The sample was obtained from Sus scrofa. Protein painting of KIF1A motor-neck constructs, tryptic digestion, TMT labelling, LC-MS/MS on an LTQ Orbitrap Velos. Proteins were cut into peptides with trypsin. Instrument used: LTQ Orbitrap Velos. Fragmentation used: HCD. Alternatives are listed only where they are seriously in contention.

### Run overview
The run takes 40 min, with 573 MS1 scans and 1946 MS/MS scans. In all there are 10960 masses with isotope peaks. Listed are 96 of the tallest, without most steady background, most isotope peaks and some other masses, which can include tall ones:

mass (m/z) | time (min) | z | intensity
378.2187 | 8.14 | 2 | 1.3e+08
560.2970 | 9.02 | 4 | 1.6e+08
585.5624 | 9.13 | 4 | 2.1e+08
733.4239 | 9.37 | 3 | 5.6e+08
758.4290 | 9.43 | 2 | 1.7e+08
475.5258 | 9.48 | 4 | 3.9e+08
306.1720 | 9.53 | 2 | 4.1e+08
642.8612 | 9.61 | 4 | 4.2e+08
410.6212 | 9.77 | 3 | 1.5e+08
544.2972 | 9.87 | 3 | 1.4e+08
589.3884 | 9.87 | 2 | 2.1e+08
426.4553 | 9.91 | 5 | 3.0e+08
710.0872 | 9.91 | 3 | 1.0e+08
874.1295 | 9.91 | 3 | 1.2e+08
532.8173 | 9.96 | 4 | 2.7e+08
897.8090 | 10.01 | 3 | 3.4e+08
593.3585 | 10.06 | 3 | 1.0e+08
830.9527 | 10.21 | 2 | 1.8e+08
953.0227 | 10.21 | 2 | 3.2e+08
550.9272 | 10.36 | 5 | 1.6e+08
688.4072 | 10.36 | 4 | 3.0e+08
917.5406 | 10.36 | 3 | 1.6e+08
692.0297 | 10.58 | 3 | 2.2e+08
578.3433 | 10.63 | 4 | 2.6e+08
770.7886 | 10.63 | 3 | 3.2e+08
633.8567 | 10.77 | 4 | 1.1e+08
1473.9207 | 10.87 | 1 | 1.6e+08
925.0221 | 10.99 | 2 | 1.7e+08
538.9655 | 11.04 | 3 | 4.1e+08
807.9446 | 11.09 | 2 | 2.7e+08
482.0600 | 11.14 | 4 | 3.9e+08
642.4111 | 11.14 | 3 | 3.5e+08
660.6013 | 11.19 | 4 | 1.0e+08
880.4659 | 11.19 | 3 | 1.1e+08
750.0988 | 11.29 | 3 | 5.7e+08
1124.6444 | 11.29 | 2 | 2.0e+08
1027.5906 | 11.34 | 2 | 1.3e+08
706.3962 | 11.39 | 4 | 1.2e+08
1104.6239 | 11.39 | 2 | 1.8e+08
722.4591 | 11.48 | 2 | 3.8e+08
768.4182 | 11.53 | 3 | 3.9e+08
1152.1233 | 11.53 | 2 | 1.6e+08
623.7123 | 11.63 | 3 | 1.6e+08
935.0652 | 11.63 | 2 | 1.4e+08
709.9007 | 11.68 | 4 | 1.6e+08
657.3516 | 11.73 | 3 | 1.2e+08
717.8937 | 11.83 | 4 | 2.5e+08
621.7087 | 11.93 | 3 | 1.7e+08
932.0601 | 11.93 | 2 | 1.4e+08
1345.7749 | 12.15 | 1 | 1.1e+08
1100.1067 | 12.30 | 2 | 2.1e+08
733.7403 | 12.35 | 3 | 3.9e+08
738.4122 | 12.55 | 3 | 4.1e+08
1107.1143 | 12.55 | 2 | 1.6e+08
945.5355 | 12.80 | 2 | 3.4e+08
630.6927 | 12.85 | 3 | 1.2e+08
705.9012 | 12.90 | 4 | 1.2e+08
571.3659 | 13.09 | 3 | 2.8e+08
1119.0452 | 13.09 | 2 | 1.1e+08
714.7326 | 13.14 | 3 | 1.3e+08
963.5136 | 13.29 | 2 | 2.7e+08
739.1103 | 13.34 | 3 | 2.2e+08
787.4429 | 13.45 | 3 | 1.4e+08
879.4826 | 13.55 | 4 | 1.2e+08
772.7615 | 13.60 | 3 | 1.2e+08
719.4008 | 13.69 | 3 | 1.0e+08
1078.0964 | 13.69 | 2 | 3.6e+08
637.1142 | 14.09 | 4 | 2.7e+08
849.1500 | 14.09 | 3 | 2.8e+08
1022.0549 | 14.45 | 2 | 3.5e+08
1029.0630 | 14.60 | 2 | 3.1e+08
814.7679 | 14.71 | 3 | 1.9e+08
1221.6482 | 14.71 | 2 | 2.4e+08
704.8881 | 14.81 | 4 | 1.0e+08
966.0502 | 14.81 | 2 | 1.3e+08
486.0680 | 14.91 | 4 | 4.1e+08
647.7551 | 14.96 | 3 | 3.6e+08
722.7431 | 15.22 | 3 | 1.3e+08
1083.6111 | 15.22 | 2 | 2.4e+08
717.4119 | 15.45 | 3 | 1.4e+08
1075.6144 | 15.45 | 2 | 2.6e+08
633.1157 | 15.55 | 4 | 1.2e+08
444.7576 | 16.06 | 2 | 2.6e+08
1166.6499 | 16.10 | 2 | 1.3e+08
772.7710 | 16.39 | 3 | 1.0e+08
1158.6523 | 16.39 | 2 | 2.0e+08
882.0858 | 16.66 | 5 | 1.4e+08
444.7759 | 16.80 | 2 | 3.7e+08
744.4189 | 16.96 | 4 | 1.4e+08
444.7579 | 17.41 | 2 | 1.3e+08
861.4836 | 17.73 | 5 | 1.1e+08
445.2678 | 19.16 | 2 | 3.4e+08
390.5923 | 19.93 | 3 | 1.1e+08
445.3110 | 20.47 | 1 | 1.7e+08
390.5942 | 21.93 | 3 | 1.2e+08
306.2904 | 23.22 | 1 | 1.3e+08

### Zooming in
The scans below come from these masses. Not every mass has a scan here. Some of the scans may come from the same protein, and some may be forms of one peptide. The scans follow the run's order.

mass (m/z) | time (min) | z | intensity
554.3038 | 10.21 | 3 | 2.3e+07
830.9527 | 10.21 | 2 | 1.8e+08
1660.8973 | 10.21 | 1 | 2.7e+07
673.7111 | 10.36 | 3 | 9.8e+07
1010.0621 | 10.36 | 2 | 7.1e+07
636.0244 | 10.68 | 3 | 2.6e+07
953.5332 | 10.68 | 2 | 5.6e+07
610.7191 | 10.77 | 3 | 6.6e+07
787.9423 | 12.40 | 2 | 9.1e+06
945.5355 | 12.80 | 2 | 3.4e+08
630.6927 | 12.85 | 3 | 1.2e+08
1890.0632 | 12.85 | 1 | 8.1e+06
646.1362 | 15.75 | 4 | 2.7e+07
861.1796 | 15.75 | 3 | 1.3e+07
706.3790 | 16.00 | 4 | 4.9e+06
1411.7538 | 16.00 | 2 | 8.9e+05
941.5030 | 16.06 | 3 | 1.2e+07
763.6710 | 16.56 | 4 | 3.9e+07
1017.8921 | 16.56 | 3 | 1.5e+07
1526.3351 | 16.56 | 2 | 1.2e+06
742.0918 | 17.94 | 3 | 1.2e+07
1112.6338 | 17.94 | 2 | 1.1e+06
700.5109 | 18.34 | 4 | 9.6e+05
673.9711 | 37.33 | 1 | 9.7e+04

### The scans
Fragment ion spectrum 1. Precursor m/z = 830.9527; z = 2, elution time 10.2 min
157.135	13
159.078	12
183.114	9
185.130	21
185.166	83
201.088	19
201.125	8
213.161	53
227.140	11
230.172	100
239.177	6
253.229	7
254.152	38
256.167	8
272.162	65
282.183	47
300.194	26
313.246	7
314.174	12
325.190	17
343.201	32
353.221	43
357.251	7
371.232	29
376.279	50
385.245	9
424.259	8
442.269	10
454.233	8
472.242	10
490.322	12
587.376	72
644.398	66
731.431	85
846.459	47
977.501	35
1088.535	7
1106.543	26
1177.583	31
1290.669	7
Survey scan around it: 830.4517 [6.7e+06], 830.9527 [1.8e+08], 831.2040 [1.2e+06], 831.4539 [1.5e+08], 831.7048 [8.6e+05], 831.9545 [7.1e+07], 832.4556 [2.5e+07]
Annotated peaks: [(376.279, "y1 +K(tmt)"), (490.322, "y2 +N"), (587.376, "y3 +P"), (644.398, "y4 +G"), (731.431, "y5 +S"), (846.459, "y6 +D"), (977.501, "y7 +M"), (1106.543, "y8 +E"), (1177.583, "y9 +A"), (1290.669, "y10 +L"), (213.161, "b2 +VI"), (300.194, "b3 +S"), (371.232, "b4 +A"), (1088.535, "y8-H2O"), (282.183, "b3-H2O"), (353.221, "b4-H2O"), (185.166, "a2"), (157.135, "AL-CO internal"), (159.078, "SA internal"), (183.114, "IS-H2O internal"), (185.130, "AL internal"), (201.088, "AE internal"), (201.125, "IS internal"), (254.152, "ISA-H2O internal"), (256.167, "ALA internal"), (272.162, "ISA internal"), (314.174, "LAE internal"), (343.201, "SALA internal"), (385.245, "ISAL internal"), (230.172, "tag ion")]
Sequence: VISALAEMDSGPNK(tmt), secure, 99%
From: plus-end-directed kinesin ATPase (KIF1A, A0A8D0VXA3)

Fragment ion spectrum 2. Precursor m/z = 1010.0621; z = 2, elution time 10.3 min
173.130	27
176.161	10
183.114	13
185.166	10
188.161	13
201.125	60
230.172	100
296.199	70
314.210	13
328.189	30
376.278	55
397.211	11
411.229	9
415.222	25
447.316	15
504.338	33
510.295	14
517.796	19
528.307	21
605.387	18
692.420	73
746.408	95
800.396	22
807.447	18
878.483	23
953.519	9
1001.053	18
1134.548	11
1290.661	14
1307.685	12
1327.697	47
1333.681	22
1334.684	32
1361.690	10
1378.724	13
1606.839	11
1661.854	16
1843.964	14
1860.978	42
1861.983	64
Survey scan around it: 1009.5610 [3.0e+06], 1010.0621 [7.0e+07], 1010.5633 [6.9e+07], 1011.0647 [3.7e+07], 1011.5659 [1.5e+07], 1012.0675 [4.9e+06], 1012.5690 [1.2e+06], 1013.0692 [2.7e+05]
Annotated peaks: [(376.278, "y1 +K(tmt)"), (447.316, "y2 +A"), (504.338, "y3 +G"), (605.387, "y4 +T"), (692.420, "y5 +S"), (807.447, "y6 +D"), (878.483, "y7 +A"), (1307.685, "y11"), (1378.724, "y12 +A"), (746.408, "y13++ +L"), (1606.839, "y14 +D"), (953.519, "y17++ +SLV"), (201.125, "b2 +IS"), (314.210, "b3 +L"), (528.307, "b5 +VD"), (1327.697, "b13"), (1290.661, "y11-NH3"), (1361.690, "y12-NH3"), (183.114, "b2-H2O"), (296.199, "b3-H2O"), (510.295, "b5-H2O"), (173.130, "a2"), (1001.053, "p-H2O++"), (328.189, "LVD internal"), (415.222, "SLVD internal"), (230.172, "tag ion")]
Sequence: ISLVDLAGSERADSTGAK(tmt), secure, 99%
From: plus-end-directed kinesin ATPase (KIF1A, A0A8D0VXA3)

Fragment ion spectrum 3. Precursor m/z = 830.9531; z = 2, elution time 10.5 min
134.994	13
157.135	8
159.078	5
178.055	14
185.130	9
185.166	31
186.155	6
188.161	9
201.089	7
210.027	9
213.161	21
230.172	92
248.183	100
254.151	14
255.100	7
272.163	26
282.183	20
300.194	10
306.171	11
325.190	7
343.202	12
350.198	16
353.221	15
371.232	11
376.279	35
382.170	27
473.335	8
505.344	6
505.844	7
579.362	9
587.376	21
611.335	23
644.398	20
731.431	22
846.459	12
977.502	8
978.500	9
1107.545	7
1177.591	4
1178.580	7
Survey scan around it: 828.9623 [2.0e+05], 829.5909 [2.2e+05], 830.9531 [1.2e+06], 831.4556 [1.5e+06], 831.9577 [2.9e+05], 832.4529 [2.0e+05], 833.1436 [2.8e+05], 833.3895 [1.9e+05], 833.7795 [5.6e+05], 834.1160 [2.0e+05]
Same precursor as scan 1 and at about the same time. Shared peaks include scan 1's b4, y1, y3, y4, y5, y6, y7 and y9.
Annotated peaks: [(376.279, "y1 +K(tmt)"), (587.376, "y3 +PN"), (644.398, "y4 +G"), (731.431, "y5 +S"), (846.459, "y6 +D"), (977.502, "y7 +M"), (1177.591, "y9 +AE"), (213.161, "b2 +VI"), (300.194, "b3 +S"), (371.232, "b4 +A"), (282.183, "b3-H2O"), (353.221, "b4-H2O"), (185.166, "a2"), (254.151, "ISA-H2O internal"), (272.163, "ISA internal"), (343.202, "SALA internal"), (230.172, "tag ion"), (978.500, "y7 isotope")]
Sequence: VISALAEMDSGPNK(tmt), secure, 99%
From: plus-end-directed kinesin ATPase (KIF1A, A0A8D0VXA3)

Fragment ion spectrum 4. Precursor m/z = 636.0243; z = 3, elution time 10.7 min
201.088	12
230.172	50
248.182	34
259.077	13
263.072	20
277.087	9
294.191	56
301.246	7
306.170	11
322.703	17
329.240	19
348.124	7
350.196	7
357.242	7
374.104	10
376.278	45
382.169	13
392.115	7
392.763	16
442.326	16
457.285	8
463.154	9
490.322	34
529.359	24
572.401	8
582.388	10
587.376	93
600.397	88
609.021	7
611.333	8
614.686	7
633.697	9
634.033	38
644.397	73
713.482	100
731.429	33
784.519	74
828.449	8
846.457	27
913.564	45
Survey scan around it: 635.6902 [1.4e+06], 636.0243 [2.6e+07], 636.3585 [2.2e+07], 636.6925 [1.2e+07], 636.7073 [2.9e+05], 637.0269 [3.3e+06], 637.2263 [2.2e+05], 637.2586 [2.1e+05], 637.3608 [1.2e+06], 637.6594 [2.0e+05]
Compared with scan 3, the neutral mass is about 245.16 Da heavier. Recurring here: that scan's y1, y3, y4, y5 and y6.
Annotated peaks: [(376.278, "y1 +K(tmt)"), (490.322, "y2 +N"), (587.376, "y3 +P"), (294.191, "y3++"), (644.397, "y4 +G"), (322.703, "y4++"), (731.429, "y5 +S"), (846.457, "y6 +D"), (329.240, "b1 +(tmt)-V"), (442.326, "b2 +I"), (529.359, "b3 +S"), (600.397, "b4 +A"), (713.482, "b5 +L"), (784.519, "b6 +A"), (913.564, "b7 +E"), (828.449, "y6-H2O"), (582.388, "b4-H2O"), (301.246, "a1"), (572.401, "a4"), (614.686, "p-CH4SO+++"), (201.088, "AE internal"), (259.077, "EM(ox)-H2O internal"), (263.072, "M(ox)D internal"), (277.087, "EM(ox) internal"), (348.124, "AEM(ox) internal"), (374.104, "EM(ox)D-H2O internal"), (392.115, "EM(ox)D internal"), (463.154, "AEM(ox)D internal"), (230.172, "tag ion")]
Sequence: (tmt)-VISALAEM(ox)DSGPNK(tmt), secure, 99%
From: plus-end-directed kinesin ATPase (KIF1A, A0A8D0VXA3)

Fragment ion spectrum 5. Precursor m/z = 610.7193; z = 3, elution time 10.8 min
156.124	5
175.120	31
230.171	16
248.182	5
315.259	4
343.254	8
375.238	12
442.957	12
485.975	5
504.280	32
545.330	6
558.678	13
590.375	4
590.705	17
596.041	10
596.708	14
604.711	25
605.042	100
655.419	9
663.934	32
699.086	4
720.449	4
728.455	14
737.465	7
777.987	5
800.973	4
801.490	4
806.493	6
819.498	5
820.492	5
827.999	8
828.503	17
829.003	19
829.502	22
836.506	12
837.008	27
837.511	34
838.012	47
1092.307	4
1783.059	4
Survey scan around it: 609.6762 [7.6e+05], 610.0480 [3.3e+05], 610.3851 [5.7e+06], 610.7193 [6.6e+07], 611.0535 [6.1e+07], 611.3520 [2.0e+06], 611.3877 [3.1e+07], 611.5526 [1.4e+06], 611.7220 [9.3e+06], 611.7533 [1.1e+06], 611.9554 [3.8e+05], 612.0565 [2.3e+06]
Annotated peaks: [(175.120, "y1 +R"), (375.238, "y3 +VT"), (504.280, "y4 +E"), (545.330, "y7++ +LK(tmt)D"), (343.254, "b1 +(tmt)-L"), (663.934, "b7++"), (728.455, "b8++ +E"), (777.987, "b9++ +V"), (828.503, "b10++ +T"), (655.419, "b7-NH3++"), (819.498, "b10-H2O++"), (315.259, "a1"), (604.711, "p-H2O+++"), (605.042, "p-NH3+++"), (230.171, "tag ion"), (829.003, "b10++ isotope"), (829.502, "b10++ 2nd isotope")]
Sequence: (tmt)-LIRELK(tmt)DEVTR, favoured, 80%
From: plus-end-directed kinesin ATPase (KIF1A, A0A8D0VXA3), if the peptide is right

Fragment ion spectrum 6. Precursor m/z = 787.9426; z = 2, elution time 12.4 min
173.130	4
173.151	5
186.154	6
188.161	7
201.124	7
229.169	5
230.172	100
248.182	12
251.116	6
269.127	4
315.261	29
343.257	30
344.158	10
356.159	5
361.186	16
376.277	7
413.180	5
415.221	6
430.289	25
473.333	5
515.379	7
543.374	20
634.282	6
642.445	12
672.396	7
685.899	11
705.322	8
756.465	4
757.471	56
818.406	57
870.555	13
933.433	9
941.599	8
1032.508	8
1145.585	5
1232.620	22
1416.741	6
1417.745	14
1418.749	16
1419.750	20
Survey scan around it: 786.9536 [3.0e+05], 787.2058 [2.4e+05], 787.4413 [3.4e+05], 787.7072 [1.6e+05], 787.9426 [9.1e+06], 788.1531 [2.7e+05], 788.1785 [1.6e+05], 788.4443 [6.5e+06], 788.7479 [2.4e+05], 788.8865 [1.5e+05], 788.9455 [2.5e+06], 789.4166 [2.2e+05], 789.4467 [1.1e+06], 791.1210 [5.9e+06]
Annotated peaks: [(361.186, "y3 +RAD"), (634.282, "y6 +GSE"), (705.322, "y7 +A"), (818.406, "y8 +L"), (933.433, "y9 +D"), (1032.508, "y10 +V"), (1145.585, "y11 +L"), (1232.620, "y12 +S"), (343.257, "b1 +(tmt)-I"), (430.289, "b2 +S"), (543.374, "b3 +L"), (642.445, "b4 +V"), (757.471, "b5 +D"), (870.555, "b6 +L"), (941.599, "b7 +A"), (685.899, "b11++"), (344.158, "y3-NH3"), (315.261, "a1"), (515.379, "a3"), (173.130, "SL-CO internal"), (201.124, "SL internal"), (415.221, "SLVD internal"), (230.172, "tag ion")]
Sequence: (tmt)-ISLVDLAGSERAD, secure, 99%
From: plus-end-directed kinesin ATPase (KIF1A, A0A8D0VXA3)

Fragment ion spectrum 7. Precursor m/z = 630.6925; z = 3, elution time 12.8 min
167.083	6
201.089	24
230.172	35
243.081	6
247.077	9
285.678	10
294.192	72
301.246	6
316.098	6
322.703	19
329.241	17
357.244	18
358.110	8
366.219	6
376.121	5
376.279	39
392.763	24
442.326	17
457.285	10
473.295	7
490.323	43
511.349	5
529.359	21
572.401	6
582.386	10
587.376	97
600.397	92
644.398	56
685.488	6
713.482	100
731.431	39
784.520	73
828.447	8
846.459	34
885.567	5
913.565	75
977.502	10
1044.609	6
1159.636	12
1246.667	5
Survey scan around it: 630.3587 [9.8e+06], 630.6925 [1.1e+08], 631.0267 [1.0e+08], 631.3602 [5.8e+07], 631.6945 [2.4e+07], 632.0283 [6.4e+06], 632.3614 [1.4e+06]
Relative to scan 3, the neutral mass is about 229.16 Da heavier. The peaks in common include scan 3's y1, y3, y4, y5, y6 and y7. Shifted by that mass: scan 3's b2 to 442.326, b3 to 529.359, b4 to 600.397.
Annotated peaks: [(376.279, "y1 +K(tmt)"), (490.323, "y2 +N"), (587.376, "y3 +P"), (294.192, "y3++"), (644.398, "y4 +G"), (322.703, "y4++"), (731.431, "y5 +S"), (366.219, "y5++"), (846.459, "y6 +D"), (977.502, "y7 +M"), (329.241, "b1 +(tmt)-V"), (442.326, "b2 +I"), (529.359, "b3 +S"), (600.397, "b4 +A"), (713.482, "b5 +L"), (784.520, "b6 +A"), (913.565, "b7 +E"), (1044.609, "b8 +M"), (1159.636, "b9 +D"), (1246.667, "b10 +S"), (473.295, "y2-NH3"), (285.678, "y3-NH3++"), (828.447, "y6-H2O"), (511.349, "b3-H2O"), (582.386, "b4-H2O"), (301.246, "a1"), (572.401, "a4"), (685.488, "a5"), (885.567, "a7"), (201.089, "AE internal"), (247.077, "MD internal"), (358.110, "EMD-H2O internal"), (376.121, "EMD internal"), (230.172, "tag ion")]
Sequence: (tmt)-VISALAEMDSGPNK(tmt), secure, 99%
From: plus-end-directed kinesin ATPase (KIF1A, A0A8D0VXA3)

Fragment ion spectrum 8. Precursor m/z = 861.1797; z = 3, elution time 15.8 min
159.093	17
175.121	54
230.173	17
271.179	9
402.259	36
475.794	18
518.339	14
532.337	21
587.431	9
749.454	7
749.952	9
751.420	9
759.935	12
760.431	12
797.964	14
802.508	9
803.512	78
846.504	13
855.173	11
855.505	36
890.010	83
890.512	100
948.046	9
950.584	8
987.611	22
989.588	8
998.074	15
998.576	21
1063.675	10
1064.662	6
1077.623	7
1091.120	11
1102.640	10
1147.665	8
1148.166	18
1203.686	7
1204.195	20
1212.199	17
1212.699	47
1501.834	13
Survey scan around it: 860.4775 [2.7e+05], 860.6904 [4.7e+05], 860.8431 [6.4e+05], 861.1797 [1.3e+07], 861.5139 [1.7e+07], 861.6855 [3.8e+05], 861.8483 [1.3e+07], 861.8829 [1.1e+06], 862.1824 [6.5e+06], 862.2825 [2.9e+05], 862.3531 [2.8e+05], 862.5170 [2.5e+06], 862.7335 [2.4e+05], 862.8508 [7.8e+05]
Annotated peaks: [(175.121, "y1 +R"), (987.611, "y8"), (1102.640, "y9 +D"), (759.935, "y12++ +PYR"), (890.010, "y14++ +FI"), (587.431, "b1 +(tmt)-K(tmt)"), (803.512, "b3 +TD"), (402.259, "b3++"), (950.584, "b4 +F"), (475.794, "b4++"), (1063.675, "b5 +I"), (532.337, "b5++"), (797.964, "b9++"), (998.074, "b13++"), (1091.120, "b14++ +W"), (1147.665, "b15++ +L"), (1204.195, "b16++ +L"), (271.179, "y2-NH3"), (1501.834, "y12-NH3"), (751.420, "y12-NH3++"), (855.173, "p-H2O+++"), (855.505, "p-NH3+++"), (159.093, "W immonium"), (230.173, "tag ion"), (760.431, "y12++ isotope"), (890.512, "y14++ isotope"), (998.576, "b13++ isotope"), (1148.166, "b15++ isotope")]
Sequence: (tmt)-K(tmt)TDFIPYRDSVLTWLLR, secure, 99%
From: plus-end-directed kinesin ATPase (KIF1A, A0A8D0VXA3)

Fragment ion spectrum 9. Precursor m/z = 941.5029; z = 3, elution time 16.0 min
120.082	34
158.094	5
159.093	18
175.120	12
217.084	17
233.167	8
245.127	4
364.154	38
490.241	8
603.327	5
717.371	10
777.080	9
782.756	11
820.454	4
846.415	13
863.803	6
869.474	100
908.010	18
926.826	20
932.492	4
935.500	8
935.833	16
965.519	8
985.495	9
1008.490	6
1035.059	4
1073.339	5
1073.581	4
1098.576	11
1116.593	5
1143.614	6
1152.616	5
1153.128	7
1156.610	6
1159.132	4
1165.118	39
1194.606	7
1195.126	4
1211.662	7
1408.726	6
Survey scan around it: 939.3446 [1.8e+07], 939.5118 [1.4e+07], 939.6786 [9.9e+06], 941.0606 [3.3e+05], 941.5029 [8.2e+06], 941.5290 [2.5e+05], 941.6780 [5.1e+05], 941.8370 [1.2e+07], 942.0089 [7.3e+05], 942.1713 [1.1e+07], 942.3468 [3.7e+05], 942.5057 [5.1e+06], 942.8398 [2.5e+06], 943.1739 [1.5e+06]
Annotated peaks: [(175.120, "y1 +R"), (490.241, "y5"), (603.327, "y6 +L"), (717.371, "y7 +N"), (846.415, "y8 +E"), (908.010, "y16++"), (965.519, "y17++ +D"), (820.454, "y21+++"), (869.474, "y22+++ +F"), (217.084, "b2 +TD"), (364.154, "b3 +F"), (1008.490, "b8"), (1408.726, "b12"), (158.094, "y1-NH3"), (245.127, "y2-NH3"), (985.495, "y9-NH3"), (1098.576, "y10-NH3"), (1211.662, "y11-NH3"), (1035.059, "y18-NH3++"), (1116.593, "y19-NH3++"), (1165.118, "y20-NH3++"), (935.500, "p-H2O+++"), (935.833, "p-NH3+++"), (120.082, "F immonium"), (159.093, "W immonium")]
Sequence: TDFIPYRDSVLTWLLRENLGGNSR, probable, 90%
From: plus-end-directed kinesin ATPase (KIF1A, A0A8D0VXA3)

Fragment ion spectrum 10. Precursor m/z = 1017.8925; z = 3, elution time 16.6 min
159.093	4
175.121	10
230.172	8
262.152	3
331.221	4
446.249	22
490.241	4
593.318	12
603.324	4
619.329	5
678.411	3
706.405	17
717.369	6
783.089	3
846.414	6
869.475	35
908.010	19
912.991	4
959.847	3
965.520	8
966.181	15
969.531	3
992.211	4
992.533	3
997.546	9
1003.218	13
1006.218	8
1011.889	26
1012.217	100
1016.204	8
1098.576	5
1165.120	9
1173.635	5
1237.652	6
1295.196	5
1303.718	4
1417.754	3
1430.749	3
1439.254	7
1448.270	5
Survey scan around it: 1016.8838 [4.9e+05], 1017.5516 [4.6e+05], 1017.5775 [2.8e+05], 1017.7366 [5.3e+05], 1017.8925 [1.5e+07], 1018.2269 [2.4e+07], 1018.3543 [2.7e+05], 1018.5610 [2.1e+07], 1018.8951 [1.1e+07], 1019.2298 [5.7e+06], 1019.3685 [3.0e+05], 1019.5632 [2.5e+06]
Against scan 9, the neutral mass is about 229.17 Da heavier. Shared peaks include that scan's y1, y5, y6, y7, y8, y16++, y17++ and y22+++. Shifted by that mass: scan 9's b2 to 446.249, b3 to 593.318, b8 to 1237.652.
Annotated peaks: [(175.121, "y1 +R"), (262.152, "y2 +S"), (490.241, "y5 +GGN"), (603.324, "y6 +L"), (717.369, "y7 +N"), (846.414, "y8 +E"), (908.010, "y16++"), (965.520, "y17++ +D"), (1173.635, "y20++ +PYR"), (1303.718, "y22++ +FI"), (869.475, "y22+++"), (331.221, "b1 +(tmt)-T"), (446.249, "b2 +D"), (593.318, "b3 +F"), (706.405, "b4 +I"), (1237.652, "b8"), (619.329, "b8++"), (1098.576, "y10-NH3"), (1165.120, "y20-NH3++"), (1295.196, "y22-NH3++"), (1430.749, "b23-NH3++"), (678.411, "a4"), (1011.889, "p-H2O+++"), (1012.217, "p-NH3+++"), (159.093, "W immonium"), (230.172, "tag ion")]
Sequence: (tmt)-TDFIPYRDSVLTWLLRENLGGNSR, secure, 99%
From: plus-end-directed kinesin ATPase (KIF1A, A0A8D0VXA3)

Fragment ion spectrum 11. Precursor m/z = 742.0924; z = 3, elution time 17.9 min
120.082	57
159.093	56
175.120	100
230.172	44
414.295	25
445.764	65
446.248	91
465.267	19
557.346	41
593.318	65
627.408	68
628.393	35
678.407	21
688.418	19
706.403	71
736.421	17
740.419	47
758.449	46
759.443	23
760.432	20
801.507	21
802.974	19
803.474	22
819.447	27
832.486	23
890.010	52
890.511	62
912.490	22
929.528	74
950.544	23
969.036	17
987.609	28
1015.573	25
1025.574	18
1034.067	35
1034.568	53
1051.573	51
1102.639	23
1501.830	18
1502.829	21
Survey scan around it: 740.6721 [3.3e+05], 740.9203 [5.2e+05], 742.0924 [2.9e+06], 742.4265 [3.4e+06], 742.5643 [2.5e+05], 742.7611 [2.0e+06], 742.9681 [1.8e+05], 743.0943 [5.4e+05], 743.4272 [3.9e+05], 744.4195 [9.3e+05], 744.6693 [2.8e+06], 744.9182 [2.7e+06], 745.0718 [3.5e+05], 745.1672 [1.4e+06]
Compared with scan 8, this peptide measures about 357.26 Da lighter. The peaks in common include scan 8's y1, y8, y9 and y14++. Moved by the same mass, divided by the ion's charge: that scan's b3 to 446.248 (b2 here), b4 to 593.318 (b3 here), b5 to 706.403 (b4 here), b13++ to 819.447 (b12++ here), b14++ to 912.490 (b13++ here).
Annotated peaks: [(175.120, "y1 +R"), (688.418, "y5"), (801.507, "y6 +L"), (987.609, "y8 +SV"), (1102.639, "y9 +D"), (890.010, "y14++"), (446.248, "b2 +(tmt)-TD"), (593.318, "b3 +F"), (706.403, "b4 +I"), (819.447, "b12++"), (912.490, "b13++ +W"), (969.036, "b14++ +L"), (1025.574, "b15++ +L"), (1501.830, "y12-NH3"), (678.407, "a4"), (736.421, "p-NH3+++"), (120.082, "F immonium"), (159.093, "W immonium"), (230.172, "tag ion"), (890.511, "y14++ isotope"), (1502.829, "y12-NH3 isotope")]
Sequence: (tmt)-TDFIPYRDSVLTWLLR, secure, 99%
From: plus-end-directed kinesin ATPase (KIF1A, A0A8D0VXA3)

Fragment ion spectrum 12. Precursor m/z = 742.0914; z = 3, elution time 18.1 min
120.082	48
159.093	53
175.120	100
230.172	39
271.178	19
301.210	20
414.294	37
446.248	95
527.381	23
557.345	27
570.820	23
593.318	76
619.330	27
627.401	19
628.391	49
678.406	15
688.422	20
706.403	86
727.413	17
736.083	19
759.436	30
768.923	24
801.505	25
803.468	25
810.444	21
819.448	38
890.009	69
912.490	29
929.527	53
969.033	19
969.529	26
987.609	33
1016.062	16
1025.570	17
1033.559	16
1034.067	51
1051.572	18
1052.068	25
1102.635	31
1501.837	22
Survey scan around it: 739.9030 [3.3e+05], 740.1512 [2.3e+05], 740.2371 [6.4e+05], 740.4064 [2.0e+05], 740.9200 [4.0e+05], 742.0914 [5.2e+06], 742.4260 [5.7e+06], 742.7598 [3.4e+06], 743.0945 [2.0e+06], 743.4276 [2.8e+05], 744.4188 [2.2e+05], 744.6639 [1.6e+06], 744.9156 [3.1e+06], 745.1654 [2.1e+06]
The same precursor as scan 11 and at about the same time. The peaks in common include that scan's b14++, b15++, y1, y5, y6, y8, y9 and y14++.
Annotated peaks: [(175.120, "y1 +R"), (688.422, "y5"), (801.505, "y6 +L"), (987.609, "y8 +SV"), (1102.635, "y9 +D"), (890.009, "y14++"), (446.248, "b2 +(tmt)-TD"), (593.318, "b3 +F"), (706.403, "b4 +I"), (619.330, "b8++"), (768.923, "b11++ +SVL"), (819.448, "b12++ +T"), (912.490, "b13++ +W"), (969.033, "b14++ +L"), (1025.570, "b15++ +L"), (271.178, "y2-NH3"), (1501.837, "y12-NH3"), (810.444, "b12-H2O++"), (678.406, "a4"), (736.083, "p-H2O+++"), (120.082, "F immonium"), (159.093, "W immonium"), (230.172, "tag ion"), (969.529, "b14++ isotope")]
Sequence: (tmt)-TDFIPYRDSVLTWLLR, secure, 99%
From: plus-end-directed kinesin ATPase (KIF1A, A0A8D0VXA3)

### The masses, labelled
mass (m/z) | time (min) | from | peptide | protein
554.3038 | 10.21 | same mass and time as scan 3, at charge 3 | VISALAEMDSGPNK(tmt) | KIF1A
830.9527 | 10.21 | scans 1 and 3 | VISALAEMDSGPNK(tmt) | KIF1A
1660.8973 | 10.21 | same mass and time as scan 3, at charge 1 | VISALAEMDSGPNK(tmt) | KIF1A
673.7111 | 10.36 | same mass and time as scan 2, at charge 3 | ISLVDLAGSERADSTGAK(tmt) | KIF1A
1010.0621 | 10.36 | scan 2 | ISLVDLAGSERADSTGAK(tmt) | KIF1A
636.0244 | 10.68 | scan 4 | (tmt)-VISALAEM(ox)DSGPNK(tmt) | KIF1A
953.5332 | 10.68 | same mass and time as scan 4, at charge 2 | (tmt)-VISALAEM(ox)DSGPNK(tmt) | KIF1A
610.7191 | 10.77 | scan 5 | (tmt)-LIRELK(tmt)DEVTR (uncertain) | KIF1A, if the peptide is right
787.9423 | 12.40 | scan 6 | (tmt)-ISLVDLAGSERAD | KIF1A
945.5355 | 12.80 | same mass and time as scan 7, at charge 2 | (tmt)-VISALAEMDSGPNK(tmt) | KIF1A
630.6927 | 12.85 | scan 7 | (tmt)-VISALAEMDSGPNK(tmt) | KIF1A
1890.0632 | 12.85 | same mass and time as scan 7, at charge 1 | (tmt)-VISALAEMDSGPNK(tmt) | KIF1A
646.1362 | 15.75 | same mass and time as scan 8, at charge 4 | (tmt)-K(tmt)TDFIPYRDSVLTWLLR | KIF1A
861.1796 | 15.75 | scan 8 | (tmt)-K(tmt)TDFIPYRDSVLTWLLR | KIF1A
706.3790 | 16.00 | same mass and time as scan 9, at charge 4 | TDFIPYRDSVLTWLLRENLGGNSR | KIF1A
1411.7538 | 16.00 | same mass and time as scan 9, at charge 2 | TDFIPYRDSVLTWLLRENLGGNSR | KIF1A
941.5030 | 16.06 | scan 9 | TDFIPYRDSVLTWLLRENLGGNSR | KIF1A
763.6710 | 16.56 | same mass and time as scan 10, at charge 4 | (tmt)-TDFIPYRDSVLTWLLRENLGGNSR | KIF1A
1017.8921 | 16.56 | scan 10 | (tmt)-TDFIPYRDSVLTWLLRENLGGNSR | KIF1A
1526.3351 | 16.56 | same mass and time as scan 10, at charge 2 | (tmt)-TDFIPYRDSVLTWLLRENLGGNSR | KIF1A
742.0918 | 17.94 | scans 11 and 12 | (tmt)-TDFIPYRDSVLTWLLR | KIF1A
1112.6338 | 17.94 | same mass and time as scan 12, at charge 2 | (tmt)-TDFIPYRDSVLTWLLR | KIF1A
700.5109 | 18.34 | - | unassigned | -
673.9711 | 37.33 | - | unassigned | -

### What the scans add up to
- Scans 1, 2, 3, 4, 6, 7, 8, 9, 10, 11 and 12: 6 peptides of plus-end-directed kinesin ATPase (KIF1A, A0A8D0VXA3). These scans cover residues 244-261, 281-294 and 300-324 of its 1823 residues. Scan 5 may belong here too.